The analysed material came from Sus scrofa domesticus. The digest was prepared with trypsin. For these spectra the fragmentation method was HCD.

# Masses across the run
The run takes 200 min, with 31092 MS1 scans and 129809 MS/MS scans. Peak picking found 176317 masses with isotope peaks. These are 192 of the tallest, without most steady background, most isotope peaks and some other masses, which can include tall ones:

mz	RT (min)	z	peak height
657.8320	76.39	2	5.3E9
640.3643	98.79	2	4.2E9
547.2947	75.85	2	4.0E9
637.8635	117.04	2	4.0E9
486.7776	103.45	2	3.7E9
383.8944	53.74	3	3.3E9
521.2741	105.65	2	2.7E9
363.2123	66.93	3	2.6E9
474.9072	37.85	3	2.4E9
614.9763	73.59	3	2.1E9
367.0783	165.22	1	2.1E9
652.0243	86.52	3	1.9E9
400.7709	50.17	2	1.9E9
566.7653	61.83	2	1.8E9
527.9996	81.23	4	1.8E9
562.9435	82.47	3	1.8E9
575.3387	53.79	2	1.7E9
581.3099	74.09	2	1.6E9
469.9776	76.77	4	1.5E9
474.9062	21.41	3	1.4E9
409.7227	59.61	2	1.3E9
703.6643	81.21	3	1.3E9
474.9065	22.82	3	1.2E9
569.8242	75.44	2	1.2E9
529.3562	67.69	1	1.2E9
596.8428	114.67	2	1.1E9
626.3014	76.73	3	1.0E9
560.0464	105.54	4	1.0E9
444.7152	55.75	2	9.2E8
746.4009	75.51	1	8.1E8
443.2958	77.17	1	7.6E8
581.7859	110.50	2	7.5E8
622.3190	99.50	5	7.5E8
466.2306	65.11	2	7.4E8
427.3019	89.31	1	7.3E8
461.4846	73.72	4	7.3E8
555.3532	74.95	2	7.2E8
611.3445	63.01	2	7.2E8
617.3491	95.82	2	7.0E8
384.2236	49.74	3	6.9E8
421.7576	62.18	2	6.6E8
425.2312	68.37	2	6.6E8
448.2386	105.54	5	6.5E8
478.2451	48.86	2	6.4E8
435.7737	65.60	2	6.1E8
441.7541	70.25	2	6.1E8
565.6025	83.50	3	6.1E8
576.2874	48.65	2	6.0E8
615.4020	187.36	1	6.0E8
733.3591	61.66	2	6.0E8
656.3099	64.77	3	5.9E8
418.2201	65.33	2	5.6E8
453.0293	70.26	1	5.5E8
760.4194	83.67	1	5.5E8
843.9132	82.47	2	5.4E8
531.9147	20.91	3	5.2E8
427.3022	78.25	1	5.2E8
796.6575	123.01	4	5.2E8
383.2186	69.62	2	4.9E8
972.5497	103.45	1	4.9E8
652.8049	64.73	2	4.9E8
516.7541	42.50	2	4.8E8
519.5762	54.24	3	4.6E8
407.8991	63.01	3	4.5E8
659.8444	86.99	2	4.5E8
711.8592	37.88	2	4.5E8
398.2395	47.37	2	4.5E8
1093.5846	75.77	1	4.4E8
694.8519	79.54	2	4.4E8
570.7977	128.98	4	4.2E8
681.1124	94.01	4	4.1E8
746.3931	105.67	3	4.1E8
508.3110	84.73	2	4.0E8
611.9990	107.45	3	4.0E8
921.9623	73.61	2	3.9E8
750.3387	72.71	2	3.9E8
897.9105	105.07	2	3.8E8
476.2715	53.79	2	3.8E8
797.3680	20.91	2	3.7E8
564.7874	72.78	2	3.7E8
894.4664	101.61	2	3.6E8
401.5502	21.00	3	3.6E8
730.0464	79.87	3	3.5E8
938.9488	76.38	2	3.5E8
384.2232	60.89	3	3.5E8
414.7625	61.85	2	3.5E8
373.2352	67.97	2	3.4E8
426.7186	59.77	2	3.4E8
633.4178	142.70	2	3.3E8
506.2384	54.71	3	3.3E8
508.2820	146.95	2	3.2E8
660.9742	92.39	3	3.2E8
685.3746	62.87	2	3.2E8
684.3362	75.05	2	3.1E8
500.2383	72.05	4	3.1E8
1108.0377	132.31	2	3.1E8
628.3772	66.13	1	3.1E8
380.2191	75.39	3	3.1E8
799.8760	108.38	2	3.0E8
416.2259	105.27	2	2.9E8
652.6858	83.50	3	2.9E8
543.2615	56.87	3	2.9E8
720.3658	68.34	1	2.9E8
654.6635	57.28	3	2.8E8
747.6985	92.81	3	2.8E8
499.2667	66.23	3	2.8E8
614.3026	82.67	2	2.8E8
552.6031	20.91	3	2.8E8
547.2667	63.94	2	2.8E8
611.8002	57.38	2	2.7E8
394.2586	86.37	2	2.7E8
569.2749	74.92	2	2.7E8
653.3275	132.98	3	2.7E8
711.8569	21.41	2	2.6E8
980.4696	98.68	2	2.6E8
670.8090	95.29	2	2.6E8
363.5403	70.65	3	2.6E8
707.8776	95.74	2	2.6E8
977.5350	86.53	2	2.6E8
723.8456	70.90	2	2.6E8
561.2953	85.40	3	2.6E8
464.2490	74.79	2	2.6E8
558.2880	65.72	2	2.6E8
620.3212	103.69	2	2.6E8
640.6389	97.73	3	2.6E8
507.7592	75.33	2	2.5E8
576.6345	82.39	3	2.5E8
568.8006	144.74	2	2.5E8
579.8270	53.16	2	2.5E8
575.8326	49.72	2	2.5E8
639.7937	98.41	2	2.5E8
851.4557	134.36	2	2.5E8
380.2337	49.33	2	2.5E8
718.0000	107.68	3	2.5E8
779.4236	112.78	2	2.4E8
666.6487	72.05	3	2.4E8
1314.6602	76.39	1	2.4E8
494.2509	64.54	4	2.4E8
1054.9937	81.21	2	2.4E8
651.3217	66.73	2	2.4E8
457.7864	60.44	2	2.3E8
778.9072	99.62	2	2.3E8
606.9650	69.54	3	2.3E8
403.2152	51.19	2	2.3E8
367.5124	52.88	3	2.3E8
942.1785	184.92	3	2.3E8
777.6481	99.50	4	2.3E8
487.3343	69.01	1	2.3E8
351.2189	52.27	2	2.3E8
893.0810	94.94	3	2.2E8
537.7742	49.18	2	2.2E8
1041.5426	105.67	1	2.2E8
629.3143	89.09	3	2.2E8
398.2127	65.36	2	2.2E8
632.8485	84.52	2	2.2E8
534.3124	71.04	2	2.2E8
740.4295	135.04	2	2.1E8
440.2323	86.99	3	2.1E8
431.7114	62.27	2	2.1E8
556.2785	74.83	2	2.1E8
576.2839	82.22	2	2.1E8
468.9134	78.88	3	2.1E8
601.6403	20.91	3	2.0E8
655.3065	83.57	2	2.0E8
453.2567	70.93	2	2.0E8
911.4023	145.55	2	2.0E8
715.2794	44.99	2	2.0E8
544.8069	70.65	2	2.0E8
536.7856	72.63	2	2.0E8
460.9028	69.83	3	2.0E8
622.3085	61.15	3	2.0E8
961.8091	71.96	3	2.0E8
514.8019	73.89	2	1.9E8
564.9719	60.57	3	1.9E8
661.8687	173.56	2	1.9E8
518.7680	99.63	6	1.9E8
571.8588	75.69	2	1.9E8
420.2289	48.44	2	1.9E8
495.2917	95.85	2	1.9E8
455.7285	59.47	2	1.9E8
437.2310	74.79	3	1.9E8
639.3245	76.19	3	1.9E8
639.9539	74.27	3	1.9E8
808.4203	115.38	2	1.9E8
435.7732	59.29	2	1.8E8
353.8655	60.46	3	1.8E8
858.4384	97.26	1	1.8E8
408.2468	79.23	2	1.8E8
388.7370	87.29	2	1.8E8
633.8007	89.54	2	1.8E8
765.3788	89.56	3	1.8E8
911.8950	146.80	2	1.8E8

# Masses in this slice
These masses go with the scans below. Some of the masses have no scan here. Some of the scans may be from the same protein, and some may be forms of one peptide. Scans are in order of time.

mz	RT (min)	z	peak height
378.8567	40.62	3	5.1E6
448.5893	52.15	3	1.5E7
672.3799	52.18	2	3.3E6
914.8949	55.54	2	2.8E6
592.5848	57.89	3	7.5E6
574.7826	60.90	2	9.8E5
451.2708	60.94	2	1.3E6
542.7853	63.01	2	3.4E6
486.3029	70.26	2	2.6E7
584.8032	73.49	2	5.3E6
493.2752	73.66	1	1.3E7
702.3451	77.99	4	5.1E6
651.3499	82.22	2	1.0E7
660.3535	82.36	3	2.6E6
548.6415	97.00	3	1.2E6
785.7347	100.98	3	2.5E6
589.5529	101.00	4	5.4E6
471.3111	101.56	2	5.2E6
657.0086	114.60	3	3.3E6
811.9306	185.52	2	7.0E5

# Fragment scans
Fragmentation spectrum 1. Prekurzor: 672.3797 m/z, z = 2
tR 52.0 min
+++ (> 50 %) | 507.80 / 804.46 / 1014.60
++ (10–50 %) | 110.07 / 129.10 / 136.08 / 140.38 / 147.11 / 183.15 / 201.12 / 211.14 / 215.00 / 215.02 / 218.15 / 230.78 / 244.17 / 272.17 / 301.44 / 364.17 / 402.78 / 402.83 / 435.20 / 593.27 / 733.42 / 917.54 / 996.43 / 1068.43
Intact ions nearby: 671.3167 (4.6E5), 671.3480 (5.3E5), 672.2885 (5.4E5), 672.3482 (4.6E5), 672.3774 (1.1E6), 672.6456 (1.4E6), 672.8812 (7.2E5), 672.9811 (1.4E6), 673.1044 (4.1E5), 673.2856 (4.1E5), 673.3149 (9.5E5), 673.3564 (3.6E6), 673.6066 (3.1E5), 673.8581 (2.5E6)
Peak labels: 147.11 (y1 +K) | 733.42 (y6) | 804.46 (y7 +A) | 917.54 (y8 +L) | 1014.60 (y9 +P) | 507.80 (y9++) | 201.12 (b2 +IS) | 129.10 (y1-H2O)
Peptide candidates:
  ISEPLATETVRK (0.99)
From: Alpha-2-macroglobulin (A2M, A0A8D1JCS4)

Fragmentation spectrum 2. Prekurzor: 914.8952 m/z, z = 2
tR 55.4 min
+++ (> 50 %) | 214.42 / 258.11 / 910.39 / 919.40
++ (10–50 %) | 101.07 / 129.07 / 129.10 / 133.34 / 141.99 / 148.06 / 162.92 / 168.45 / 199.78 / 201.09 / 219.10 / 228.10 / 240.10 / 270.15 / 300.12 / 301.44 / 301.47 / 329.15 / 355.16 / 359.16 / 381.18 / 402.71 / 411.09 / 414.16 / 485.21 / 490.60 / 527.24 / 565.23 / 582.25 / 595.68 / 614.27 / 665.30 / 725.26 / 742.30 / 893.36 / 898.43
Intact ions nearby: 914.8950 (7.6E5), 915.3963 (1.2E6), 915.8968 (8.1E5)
Peak labels: 148.06 (y1 +E) | 219.10 (y2 +A) | 919.40 (y9) | 129.07 (b2 +AG) | 258.11 (b3 +E) | 329.15 (b4 +A) | 742.30 (b8) | 910.39 (b10 +PA) | 201.09 (y2-H2O) | 240.10 (b3-H2O) | 725.26 (b8-NH3) | 893.36 (b10-NH3) | 101.07 (a2) | 270.15 (internal PAT) | 300.12 (internal PSD) | 355.16 (internal GEAP) | 359.16 (internal TEQ) | 414.16 (internal PSDN) | 527.24 (internal PATEQ) | 582.25 (internal PSDNPA)
Peptide candidates:
  AGEAPSDNPAPATEQSSAE (0.90)
From: CSD domain-containing protein (A0A8D0PZN8)

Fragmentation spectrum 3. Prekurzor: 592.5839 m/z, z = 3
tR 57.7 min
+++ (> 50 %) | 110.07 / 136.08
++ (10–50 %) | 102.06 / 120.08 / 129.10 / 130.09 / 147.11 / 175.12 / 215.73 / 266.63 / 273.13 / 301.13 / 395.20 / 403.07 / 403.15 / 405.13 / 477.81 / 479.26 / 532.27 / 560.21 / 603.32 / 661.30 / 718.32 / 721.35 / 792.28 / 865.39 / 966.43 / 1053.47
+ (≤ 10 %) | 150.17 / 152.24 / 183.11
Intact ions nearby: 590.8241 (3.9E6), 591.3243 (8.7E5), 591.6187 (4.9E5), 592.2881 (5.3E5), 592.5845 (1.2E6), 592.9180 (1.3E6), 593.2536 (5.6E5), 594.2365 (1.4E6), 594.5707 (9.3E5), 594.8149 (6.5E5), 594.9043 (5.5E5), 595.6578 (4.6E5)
Peak labels: 175.12 (y1 +R) | 395.20 (y3 +YG) | 532.27 (y4 +H) | 266.63 (y4++) | 661.30 (y5 +E) | 718.32 (y6 +G) | 865.39 (y7 +F) | 966.43 (y8 +T) | 1053.47 (y9 +S) | 301.13 (b2 +HY) | 560.21 (b5 +DGS) | 792.28 (b7-H2O) | 273.13 (a2) | 102.06 (imm(E)) | 110.07 (imm(H)) | 120.08 (imm(F)) | 136.08 (imm(Y))
Peptide candidates:
  HYDGSYSTFGEHYGR (0.99)
From: Alpha-2-macroglobulin (A2M, A0A8D1JCS4)

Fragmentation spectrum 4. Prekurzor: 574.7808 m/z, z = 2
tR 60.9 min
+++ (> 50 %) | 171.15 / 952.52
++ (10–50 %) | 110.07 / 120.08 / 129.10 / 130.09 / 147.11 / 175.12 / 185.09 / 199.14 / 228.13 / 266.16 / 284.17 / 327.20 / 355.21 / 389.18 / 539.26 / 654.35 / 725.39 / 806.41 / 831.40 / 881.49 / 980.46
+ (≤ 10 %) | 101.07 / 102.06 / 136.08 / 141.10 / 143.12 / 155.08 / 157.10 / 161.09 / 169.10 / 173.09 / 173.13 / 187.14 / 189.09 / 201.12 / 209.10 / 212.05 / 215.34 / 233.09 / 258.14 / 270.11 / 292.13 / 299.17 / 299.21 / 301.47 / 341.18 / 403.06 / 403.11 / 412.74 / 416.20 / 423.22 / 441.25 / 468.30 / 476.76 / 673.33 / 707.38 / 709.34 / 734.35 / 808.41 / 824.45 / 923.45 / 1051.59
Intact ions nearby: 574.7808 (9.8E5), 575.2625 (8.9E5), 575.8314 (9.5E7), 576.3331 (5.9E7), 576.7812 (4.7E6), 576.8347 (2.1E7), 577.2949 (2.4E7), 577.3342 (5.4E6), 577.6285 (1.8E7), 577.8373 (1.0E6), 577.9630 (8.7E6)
Peak labels: 147.11 (y1 +K) | 423.22 (y3 +FE) | 709.34 (y6 +TGQ) | 808.41 (y7 +V) | 923.45 (y8 +D) | 980.46 (y9 +G) | 539.26 (y10++ +P) | 169.10 (b2 +AP) | 129.10 (y1-H2O) | 130.09 (y1-NH3) | 258.14 (y2-H2O) | 141.10 (a2) | 101.07 (imm(Q)) | 102.06 (imm(E)) | 120.08 (imm(F))
Peptide candidates:
  APGDVTGQFEK (0.90)
From: Cysteine--tRNA ligase, cytoplasmic (A0A8D0Y4U7)

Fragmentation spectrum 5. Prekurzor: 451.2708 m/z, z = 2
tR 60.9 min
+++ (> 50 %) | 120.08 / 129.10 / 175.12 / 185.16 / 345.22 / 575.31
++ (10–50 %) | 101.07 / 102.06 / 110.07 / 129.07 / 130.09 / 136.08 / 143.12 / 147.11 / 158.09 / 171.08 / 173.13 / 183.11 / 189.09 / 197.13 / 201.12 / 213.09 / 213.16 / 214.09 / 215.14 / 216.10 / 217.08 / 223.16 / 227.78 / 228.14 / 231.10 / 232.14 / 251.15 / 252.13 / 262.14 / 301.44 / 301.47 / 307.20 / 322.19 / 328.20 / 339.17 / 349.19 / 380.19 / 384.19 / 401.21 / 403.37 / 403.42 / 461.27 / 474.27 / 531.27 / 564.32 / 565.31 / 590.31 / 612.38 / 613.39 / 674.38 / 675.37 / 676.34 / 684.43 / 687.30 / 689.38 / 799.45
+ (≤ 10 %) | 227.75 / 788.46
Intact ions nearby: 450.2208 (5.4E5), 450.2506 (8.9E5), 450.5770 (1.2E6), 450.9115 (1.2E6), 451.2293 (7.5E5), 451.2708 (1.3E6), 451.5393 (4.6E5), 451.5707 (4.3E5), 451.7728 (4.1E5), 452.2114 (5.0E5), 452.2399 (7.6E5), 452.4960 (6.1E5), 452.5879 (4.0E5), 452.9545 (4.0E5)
Peak labels: 147.11 (y1 +K) | 262.14 (y2 +D) | 590.31 (y5 +TNL) | 689.38 (y6 +V) | 788.46 (y7 +V) | 213.16 (b2 +LV) | 129.10 (y1-H2O) | 130.09 (y1-NH3) | 185.16 (a2)
Peptide candidates:
  LVVTNLDK (0.80)
  anything else (0.20)
From: Nck-associated protein 1 (NCKAP1, A0A8D1MVJ5), if the peptide is right

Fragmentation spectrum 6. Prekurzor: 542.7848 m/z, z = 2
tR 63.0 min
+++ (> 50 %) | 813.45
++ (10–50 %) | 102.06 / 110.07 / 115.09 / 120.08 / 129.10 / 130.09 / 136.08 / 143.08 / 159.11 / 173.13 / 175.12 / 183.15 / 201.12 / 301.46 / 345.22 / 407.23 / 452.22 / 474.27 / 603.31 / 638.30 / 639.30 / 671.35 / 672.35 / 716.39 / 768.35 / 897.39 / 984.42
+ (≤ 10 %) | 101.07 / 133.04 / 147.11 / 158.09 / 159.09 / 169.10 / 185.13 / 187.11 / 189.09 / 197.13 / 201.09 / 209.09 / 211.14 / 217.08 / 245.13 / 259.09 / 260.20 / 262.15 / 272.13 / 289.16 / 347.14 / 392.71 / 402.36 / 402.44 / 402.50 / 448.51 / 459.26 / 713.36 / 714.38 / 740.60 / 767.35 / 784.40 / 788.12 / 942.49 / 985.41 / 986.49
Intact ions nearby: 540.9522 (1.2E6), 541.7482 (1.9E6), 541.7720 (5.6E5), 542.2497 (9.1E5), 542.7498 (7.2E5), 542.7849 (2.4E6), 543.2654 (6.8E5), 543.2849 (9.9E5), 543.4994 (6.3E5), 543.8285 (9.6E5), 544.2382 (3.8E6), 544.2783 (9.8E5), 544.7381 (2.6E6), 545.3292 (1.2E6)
Peak labels: 175.12 (y1 +R) | 345.22 (y3 +AV) | 474.27 (y4 +E) | 603.31 (y5 +E) | 716.39 (y6 +L) | 813.45 (y7 +P) | 407.23 (y7++) | 942.49 (y8 +E) | 143.08 (b2 +AA) | 158.09 (y1-NH3) | 115.09 (a2) | 102.06 (imm(E))
Peptide candidates:
  AAEPLEEAVR (0.99)
From: Cysteine--tRNA ligase, cytoplasmic (A0A8D0Y4U7)

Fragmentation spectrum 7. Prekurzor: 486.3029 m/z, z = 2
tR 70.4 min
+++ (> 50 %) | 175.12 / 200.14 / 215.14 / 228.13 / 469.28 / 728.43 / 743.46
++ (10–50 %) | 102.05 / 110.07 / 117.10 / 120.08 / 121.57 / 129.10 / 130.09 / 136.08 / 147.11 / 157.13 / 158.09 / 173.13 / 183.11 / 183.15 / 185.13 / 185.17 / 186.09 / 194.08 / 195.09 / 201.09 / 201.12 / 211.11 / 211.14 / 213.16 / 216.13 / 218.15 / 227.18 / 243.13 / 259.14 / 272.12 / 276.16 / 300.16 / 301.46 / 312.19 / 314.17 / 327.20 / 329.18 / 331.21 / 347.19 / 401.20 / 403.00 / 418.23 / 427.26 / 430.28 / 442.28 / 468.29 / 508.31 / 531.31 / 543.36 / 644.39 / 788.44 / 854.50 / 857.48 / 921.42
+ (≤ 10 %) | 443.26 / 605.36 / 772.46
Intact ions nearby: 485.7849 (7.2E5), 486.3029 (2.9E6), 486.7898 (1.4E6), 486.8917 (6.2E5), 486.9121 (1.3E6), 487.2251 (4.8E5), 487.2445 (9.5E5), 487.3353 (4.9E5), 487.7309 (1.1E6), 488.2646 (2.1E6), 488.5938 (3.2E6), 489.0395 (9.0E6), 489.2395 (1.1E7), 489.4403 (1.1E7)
Peak labels: 147.11 (y1 +K) | 218.15 (y2 +A) | 347.19 (y3 +E) | 418.23 (y4 +A) | 531.31 (y5 +L) | 644.39 (y6 +L) | 743.46 (y7 +V) | 228.13 (b2 +VQ) | 327.20 (b3 +V) | 129.10 (y1-H2O) | 130.09 (y1-NH3) | 201.12 (y2-NH3) | 329.18 (y3-H2O) | 401.20 (y4-NH3) | 854.50 (y8-NH3) | 427.26 (y8-H2O++) | 211.11 (b2-NH3) | 200.14 (a2) | 272.12 (internal AEA) | 314.17 (internal LAE) | 102.05 (imm(E))
Peptide candidates:
  VQVLLAEAK picked at isotope +1 (0.99)
From: Cysteine--tRNA ligase, cytoplasmic (A0A8D0Y4U7)

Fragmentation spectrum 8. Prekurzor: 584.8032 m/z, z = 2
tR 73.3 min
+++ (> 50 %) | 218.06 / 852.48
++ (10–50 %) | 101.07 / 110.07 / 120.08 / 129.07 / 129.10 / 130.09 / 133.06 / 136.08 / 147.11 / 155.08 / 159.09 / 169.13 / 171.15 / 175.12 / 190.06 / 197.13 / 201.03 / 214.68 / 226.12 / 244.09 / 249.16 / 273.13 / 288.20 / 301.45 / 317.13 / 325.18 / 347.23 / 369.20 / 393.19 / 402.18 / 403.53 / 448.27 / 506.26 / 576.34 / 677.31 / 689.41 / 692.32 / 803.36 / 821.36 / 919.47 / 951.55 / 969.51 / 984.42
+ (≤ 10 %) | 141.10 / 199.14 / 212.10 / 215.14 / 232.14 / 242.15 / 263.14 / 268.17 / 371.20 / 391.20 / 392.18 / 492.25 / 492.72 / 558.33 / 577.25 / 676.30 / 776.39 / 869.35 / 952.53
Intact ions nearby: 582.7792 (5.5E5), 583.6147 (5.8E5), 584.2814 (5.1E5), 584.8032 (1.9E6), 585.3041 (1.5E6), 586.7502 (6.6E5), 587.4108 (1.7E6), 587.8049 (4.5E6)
Peak labels: 147.11 (y1 +K) | 347.23 (y3 +SL) | 448.27 (y4 +T) | 576.34 (y5 +Q) | 689.41 (y6 +L) | 852.48 (y7 +Y) | 951.55 (y8 +V) | 218.06 (b2 +GC[+57.0215]) | 317.13 (b3 +V) | 129.10 (y1-H2O) | 130.09 (y1-NH3) | 558.33 (y5-H2O) | 190.06 (a2) | 506.26 (internal YLQT) | 101.07 (imm(Q)) | 136.08 (imm(Y))
Peptide candidates:
  GC[+57.0215]VYLQTSLK (0.99)
From: Alpha-2-macroglobulin (A2M, A0A8D1JCS4)

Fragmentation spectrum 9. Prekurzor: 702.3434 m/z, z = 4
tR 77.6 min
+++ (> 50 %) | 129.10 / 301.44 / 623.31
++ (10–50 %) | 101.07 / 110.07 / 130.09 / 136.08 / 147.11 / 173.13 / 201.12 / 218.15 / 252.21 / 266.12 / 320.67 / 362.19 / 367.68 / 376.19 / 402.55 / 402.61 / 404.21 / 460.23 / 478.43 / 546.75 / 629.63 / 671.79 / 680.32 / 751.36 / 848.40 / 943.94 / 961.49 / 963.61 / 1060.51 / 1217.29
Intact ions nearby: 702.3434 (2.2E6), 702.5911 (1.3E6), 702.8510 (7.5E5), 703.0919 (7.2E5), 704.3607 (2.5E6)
Peak labels: 147.11 (y1 +K) | 218.15 (y2 +A) | 404.21 (y4 +GE) | 1060.51 (y10) | 943.94 (y18++) | 629.63 (y18+++) | 623.31 (b5) | 751.36 (b6 +Q) | 376.19 (b6++) | 460.23 (b8++ +PA) | 129.10 (y1-H2O) | 130.09 (y1-NH3) | 201.12 (y2-NH3) | 367.68 (b6-NH3++) | 266.12 (internal HQ) | 101.07 (imm(Q)) | 110.07 (imm(H))
Peptide candidates:
  KEDLHQPAPSQDEAAKVEEEVAGEAK picked at isotope +1 (0.90)
From: Gamma-synuclein (A0A4X1VGJ5)

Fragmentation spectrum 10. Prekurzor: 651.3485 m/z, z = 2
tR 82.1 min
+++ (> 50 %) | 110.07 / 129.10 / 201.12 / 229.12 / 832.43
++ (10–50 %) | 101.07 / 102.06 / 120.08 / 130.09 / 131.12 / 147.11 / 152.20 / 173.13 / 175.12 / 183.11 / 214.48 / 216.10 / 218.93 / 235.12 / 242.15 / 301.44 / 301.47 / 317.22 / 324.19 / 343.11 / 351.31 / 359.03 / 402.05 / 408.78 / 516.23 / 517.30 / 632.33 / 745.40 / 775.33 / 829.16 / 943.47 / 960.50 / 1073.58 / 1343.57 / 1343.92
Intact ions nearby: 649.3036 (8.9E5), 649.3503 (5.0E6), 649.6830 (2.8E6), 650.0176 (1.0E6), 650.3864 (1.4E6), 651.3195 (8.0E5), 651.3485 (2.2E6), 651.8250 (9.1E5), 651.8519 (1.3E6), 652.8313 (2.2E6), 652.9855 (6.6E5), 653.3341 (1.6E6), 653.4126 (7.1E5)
Peak labels: 147.11 (y1 +K) | 317.22 (y3 +AV) | 517.30 (y5 +AE) | 632.33 (y6 +D) | 745.40 (y7 +L) | 832.43 (y8 +S) | 960.50 (y9 +Q) | 1073.58 (y10 +L) | 229.12 (b2 +EV) | 129.10 (y1-H2O) | 130.09 (y1-NH3) | 943.47 (y9-NH3) | 324.19 (b3-H2O) | 102.06 (a1) | 201.12 (a2) | 216.10 (internal QS) | 242.15 (internal LQ) | 101.07 (imm(Q))
Peptide candidates:
  EVLQSLDAEAVK (0.99)
From: Alpha-2-macroglobulin (A2M, A0A8D1JCS4)

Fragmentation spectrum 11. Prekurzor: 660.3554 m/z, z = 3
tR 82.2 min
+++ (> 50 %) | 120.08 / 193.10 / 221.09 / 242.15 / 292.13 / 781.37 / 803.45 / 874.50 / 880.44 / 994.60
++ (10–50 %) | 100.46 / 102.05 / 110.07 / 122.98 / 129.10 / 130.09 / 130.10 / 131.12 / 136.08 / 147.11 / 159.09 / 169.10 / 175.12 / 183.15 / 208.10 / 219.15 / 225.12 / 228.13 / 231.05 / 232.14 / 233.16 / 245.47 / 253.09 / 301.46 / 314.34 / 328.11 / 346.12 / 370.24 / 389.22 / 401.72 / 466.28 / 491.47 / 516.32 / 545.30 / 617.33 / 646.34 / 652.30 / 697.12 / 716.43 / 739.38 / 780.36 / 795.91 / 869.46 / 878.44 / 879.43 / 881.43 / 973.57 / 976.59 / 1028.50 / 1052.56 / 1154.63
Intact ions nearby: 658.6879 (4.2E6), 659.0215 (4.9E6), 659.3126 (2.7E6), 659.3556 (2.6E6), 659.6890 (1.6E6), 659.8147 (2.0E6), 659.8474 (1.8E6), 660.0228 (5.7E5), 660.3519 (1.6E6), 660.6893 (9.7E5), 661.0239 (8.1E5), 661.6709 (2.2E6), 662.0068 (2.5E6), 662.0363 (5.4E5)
Peak labels: 147.11 (y1 +K) | 994.60 (y9) | 1154.63 (y10 +C[+57.0215]) | 646.34 (y11++ +H) | 739.38 (y13++ +AD) | 869.46 (y15++ +FI) | 242.15 (b2 +LQ) | 389.22 (b3 +F) | 129.10 (y1-H2O) | 130.09 (y1-NH3) | 976.59 (y9-H2O) | 225.12 (b2-NH3) | 102.05 (imm(E)) | 110.07 (imm(H)) | 120.08 (imm(F))
Peptide candidates:
  LQFIADHC[+57.0215]PPLRAEALK (0.90)
From: COP9 signalosome complex subunit 1 (GPS1, A0A0B8RSV6)
Probably co-isolated: GYAFVQYANER (2+), giving 175.12 (y1) | 221.09 (b2) | 292.13 (b3) | 652.30 (y5) | 780.36 (y6) | 879.43 (y7)

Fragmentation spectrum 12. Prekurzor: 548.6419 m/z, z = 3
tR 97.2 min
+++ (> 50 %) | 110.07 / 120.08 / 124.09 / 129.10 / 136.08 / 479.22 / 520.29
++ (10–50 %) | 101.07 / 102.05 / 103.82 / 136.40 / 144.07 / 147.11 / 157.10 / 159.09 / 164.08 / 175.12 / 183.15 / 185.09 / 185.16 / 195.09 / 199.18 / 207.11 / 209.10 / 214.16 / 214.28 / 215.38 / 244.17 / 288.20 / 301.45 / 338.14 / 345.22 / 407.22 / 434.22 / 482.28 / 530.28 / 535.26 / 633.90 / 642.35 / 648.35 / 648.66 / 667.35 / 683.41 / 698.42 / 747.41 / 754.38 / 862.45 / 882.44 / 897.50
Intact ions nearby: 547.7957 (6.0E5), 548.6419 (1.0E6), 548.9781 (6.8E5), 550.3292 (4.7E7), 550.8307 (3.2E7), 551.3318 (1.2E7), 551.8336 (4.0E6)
Peak labels: 175.12 (y1 +R) | 434.22 (y3 +QM) | 535.26 (y4 +T) | 648.35 (y5 +L) | 747.41 (y6 +V) | 862.45 (y7 +D) | 683.41 (b6) | 897.50 (b8 +VD) | 209.10 (y3-NH3++) | 101.07 (imm(Q)) | 102.05 (imm(E))
Peptide candidates:
  KLVVENVDVLTQMR (0.99)
From: Nck-associated protein 1 (NCKAP1, A0A8D1MVJ5)

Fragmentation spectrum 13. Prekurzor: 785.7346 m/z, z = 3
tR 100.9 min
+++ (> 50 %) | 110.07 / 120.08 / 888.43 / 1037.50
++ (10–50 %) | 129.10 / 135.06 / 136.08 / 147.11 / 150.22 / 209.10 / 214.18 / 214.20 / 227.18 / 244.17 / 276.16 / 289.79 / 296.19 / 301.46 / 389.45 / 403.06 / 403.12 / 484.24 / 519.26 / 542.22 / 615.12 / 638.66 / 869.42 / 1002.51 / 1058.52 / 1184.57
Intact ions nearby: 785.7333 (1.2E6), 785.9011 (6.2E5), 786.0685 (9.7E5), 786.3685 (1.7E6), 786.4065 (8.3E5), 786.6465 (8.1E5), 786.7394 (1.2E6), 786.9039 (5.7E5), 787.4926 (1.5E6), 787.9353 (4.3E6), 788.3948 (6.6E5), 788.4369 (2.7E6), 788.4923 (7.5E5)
Peak labels: 147.11 (y1 +K) | 276.16 (y2 +E) | 888.43 (y7) | 1058.52 (y9 +AV) | 869.42 (b8) | 1037.50 (b10 +PA) | 519.26 (b10++) | 1184.57 (b11 +F) | 129.10 (y1-H2O) | 110.07 (imm(H)) | 120.08 (imm(F))
Peptide candidates:
  VSVHLMDSPAFLAVPEEKEEK (0.90)
From: Alpha-2-macroglobulin (A2M, A0A8D1JCS4)

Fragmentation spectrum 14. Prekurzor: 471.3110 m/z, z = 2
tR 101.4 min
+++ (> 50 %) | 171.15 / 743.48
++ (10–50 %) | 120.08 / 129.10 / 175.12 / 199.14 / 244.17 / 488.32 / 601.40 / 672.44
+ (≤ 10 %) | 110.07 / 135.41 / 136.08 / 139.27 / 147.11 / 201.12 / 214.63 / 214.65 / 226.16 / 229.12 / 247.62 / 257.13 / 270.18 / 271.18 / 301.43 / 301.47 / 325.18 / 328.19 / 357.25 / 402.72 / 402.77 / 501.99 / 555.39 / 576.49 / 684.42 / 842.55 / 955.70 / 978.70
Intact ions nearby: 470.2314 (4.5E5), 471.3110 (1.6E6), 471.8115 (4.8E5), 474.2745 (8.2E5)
Peak labels: 175.12 (y1 +R) | 488.32 (y4 +SLL) | 601.40 (y5 +L) | 672.44 (y6 +A) | 743.48 (y7 +A) | 842.55 (y8 +V) | 199.14 (b2 +VV) | 270.18 (b3 +A) | 271.18 (y2-NH3) | 171.15 (a2) | 201.12 (internal LS)
Peptide candidates:
  VVAALSLLR (0.99)
From: Cytochrome P450 4B1 (A0A8D0SR92)

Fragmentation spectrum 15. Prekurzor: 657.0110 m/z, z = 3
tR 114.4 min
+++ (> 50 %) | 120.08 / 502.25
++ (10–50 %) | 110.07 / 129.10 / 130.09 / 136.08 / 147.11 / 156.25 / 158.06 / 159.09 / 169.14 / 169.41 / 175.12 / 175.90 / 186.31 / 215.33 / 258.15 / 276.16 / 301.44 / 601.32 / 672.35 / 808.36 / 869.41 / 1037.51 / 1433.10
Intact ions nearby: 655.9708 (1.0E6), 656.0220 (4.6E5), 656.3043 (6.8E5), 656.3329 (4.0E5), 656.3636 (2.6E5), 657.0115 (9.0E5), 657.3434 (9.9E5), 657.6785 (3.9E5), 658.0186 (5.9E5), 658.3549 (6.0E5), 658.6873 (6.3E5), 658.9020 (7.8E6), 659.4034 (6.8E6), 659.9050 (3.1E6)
Against scan 13, this peptide measures about 386.17 Da lighter. Shared peaks include scan 13's b8, b10, y1 and y2. Moved by the same mass: scan 13's y7 to 502.25 (y4 here), y9 to 672.35 (y6 here).
Peak labels: 147.11 (y1 +K) | 276.16 (y2 +E) | 502.25 (y4 +PE) | 601.32 (y5 +V) | 672.35 (y6 +A) | 869.41 (b8) | 1037.51 (b10 +PA) | 129.10 (y1-H2O) | 130.09 (y1-NH3) | 258.15 (y2-H2O) | 110.07 (imm(H)) | 120.08 (imm(F))
Peptide candidates:
  VSVHLMDSPAFLAVPEEK (0.90)
From: Alpha-2-macroglobulin (A2M, A0A8D1JCS4)

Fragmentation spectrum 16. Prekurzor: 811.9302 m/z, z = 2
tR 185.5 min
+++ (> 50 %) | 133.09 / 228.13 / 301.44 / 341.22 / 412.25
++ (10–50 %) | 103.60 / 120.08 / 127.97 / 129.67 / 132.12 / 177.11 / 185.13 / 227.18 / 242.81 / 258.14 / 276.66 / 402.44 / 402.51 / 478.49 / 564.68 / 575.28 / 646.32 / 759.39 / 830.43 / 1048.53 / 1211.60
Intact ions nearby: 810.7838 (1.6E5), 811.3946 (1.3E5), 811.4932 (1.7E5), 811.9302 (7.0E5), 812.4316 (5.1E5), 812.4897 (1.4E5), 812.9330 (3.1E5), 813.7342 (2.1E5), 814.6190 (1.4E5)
Peak labels: 575.28 (y5) | 646.32 (y6 +A) | 759.39 (y7 +L) | 830.43 (y8 +A) | 1048.53 (y10 +AF) | 1211.60 (y11 +Y) | 228.13 (b2 +[+43.0058]-AL) | 341.22 (b3 +L) | 412.25 (b4 +A) | 258.14 (y2-H2O) | 185.13 (internal LA) | 227.18 (internal LL) | 120.08 (imm(F))
Peptide candidates:
  [+43.0058]-ALLAYAFALAGNQEK (0.85)
  anything else (0.15)
From: Alpha-2-macroglobulin (A2M, A0A8D1JCS4)

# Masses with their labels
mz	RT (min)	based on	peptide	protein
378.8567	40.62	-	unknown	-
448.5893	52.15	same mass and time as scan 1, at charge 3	ISEPLATETVRK	A2M
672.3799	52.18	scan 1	ISEPLATETVRK	A2M
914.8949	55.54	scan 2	AGEAPSDNPAPATEQSSAE	CSD domain-containing protein (A0A8D0PZN8)
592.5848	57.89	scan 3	HYDGSYSTFGEHYGR	A2M
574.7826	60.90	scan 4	APGDVTGQFEK	Cysteine--tRNA ligase, cytoplasmic (A0A8D0Y4U7)
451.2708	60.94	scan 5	LVVTNLDK (uncertain)	NCKAP1, if the peptide is right
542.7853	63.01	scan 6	AAEPLEEAVR	Cysteine--tRNA ligase, cytoplasmic (A0A8D0Y4U7)
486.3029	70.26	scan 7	VQVLLAEAK picked at isotope +1	Cysteine--tRNA ligase, cytoplasmic (A0A8D0Y4U7)
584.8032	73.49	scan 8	GC[+57.0215]VYLQTSLK	A2M
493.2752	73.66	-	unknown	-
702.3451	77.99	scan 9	KEDLHQPAPSQDEAAKVEEEVAGEAK picked at isotope +1	Gamma-synuclein (A0A4X1VGJ5)
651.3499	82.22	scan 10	EVLQSLDAEAVK	A2M
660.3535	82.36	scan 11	LQFIADHC[+57.0215]PPLRAEALK	GPS1
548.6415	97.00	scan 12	KLVVENVDVLTQMR	NCKAP1
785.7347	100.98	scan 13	VSVHLMDSPAFLAVPEEKEEK	A2M
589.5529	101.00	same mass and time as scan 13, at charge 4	VSVHLMDSPAFLAVPEEKEEK	A2M
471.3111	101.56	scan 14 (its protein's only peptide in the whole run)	VVAALSLLR	Cytochrome P450 4B1 (A0A8D0SR92) (rests on one peptide)
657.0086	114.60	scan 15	VSVHLMDSPAFLAVPEEK	A2M
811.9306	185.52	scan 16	[+43.0058]-ALLAYAFALAGNQEK	A2M

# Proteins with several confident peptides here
- Scans 1, 3, 8, 10, 13, 15 and 16: 7 peptides of Alpha-2-macroglobulin (A2M, A0A8D1JCS4). These scans cover residues 775-786, 877-897, 1073-1087, 1201-1215, 1218-1229 and 1373-1382 of its 1526 residues.
- Scans 4, 6 and 7: 3 peptides of Cysteine--tRNA ligase, cytoplasmic (A0A8D0Y4U7). These scans cover residues 387-396, 408-416 and 697-707 of its 933 residues.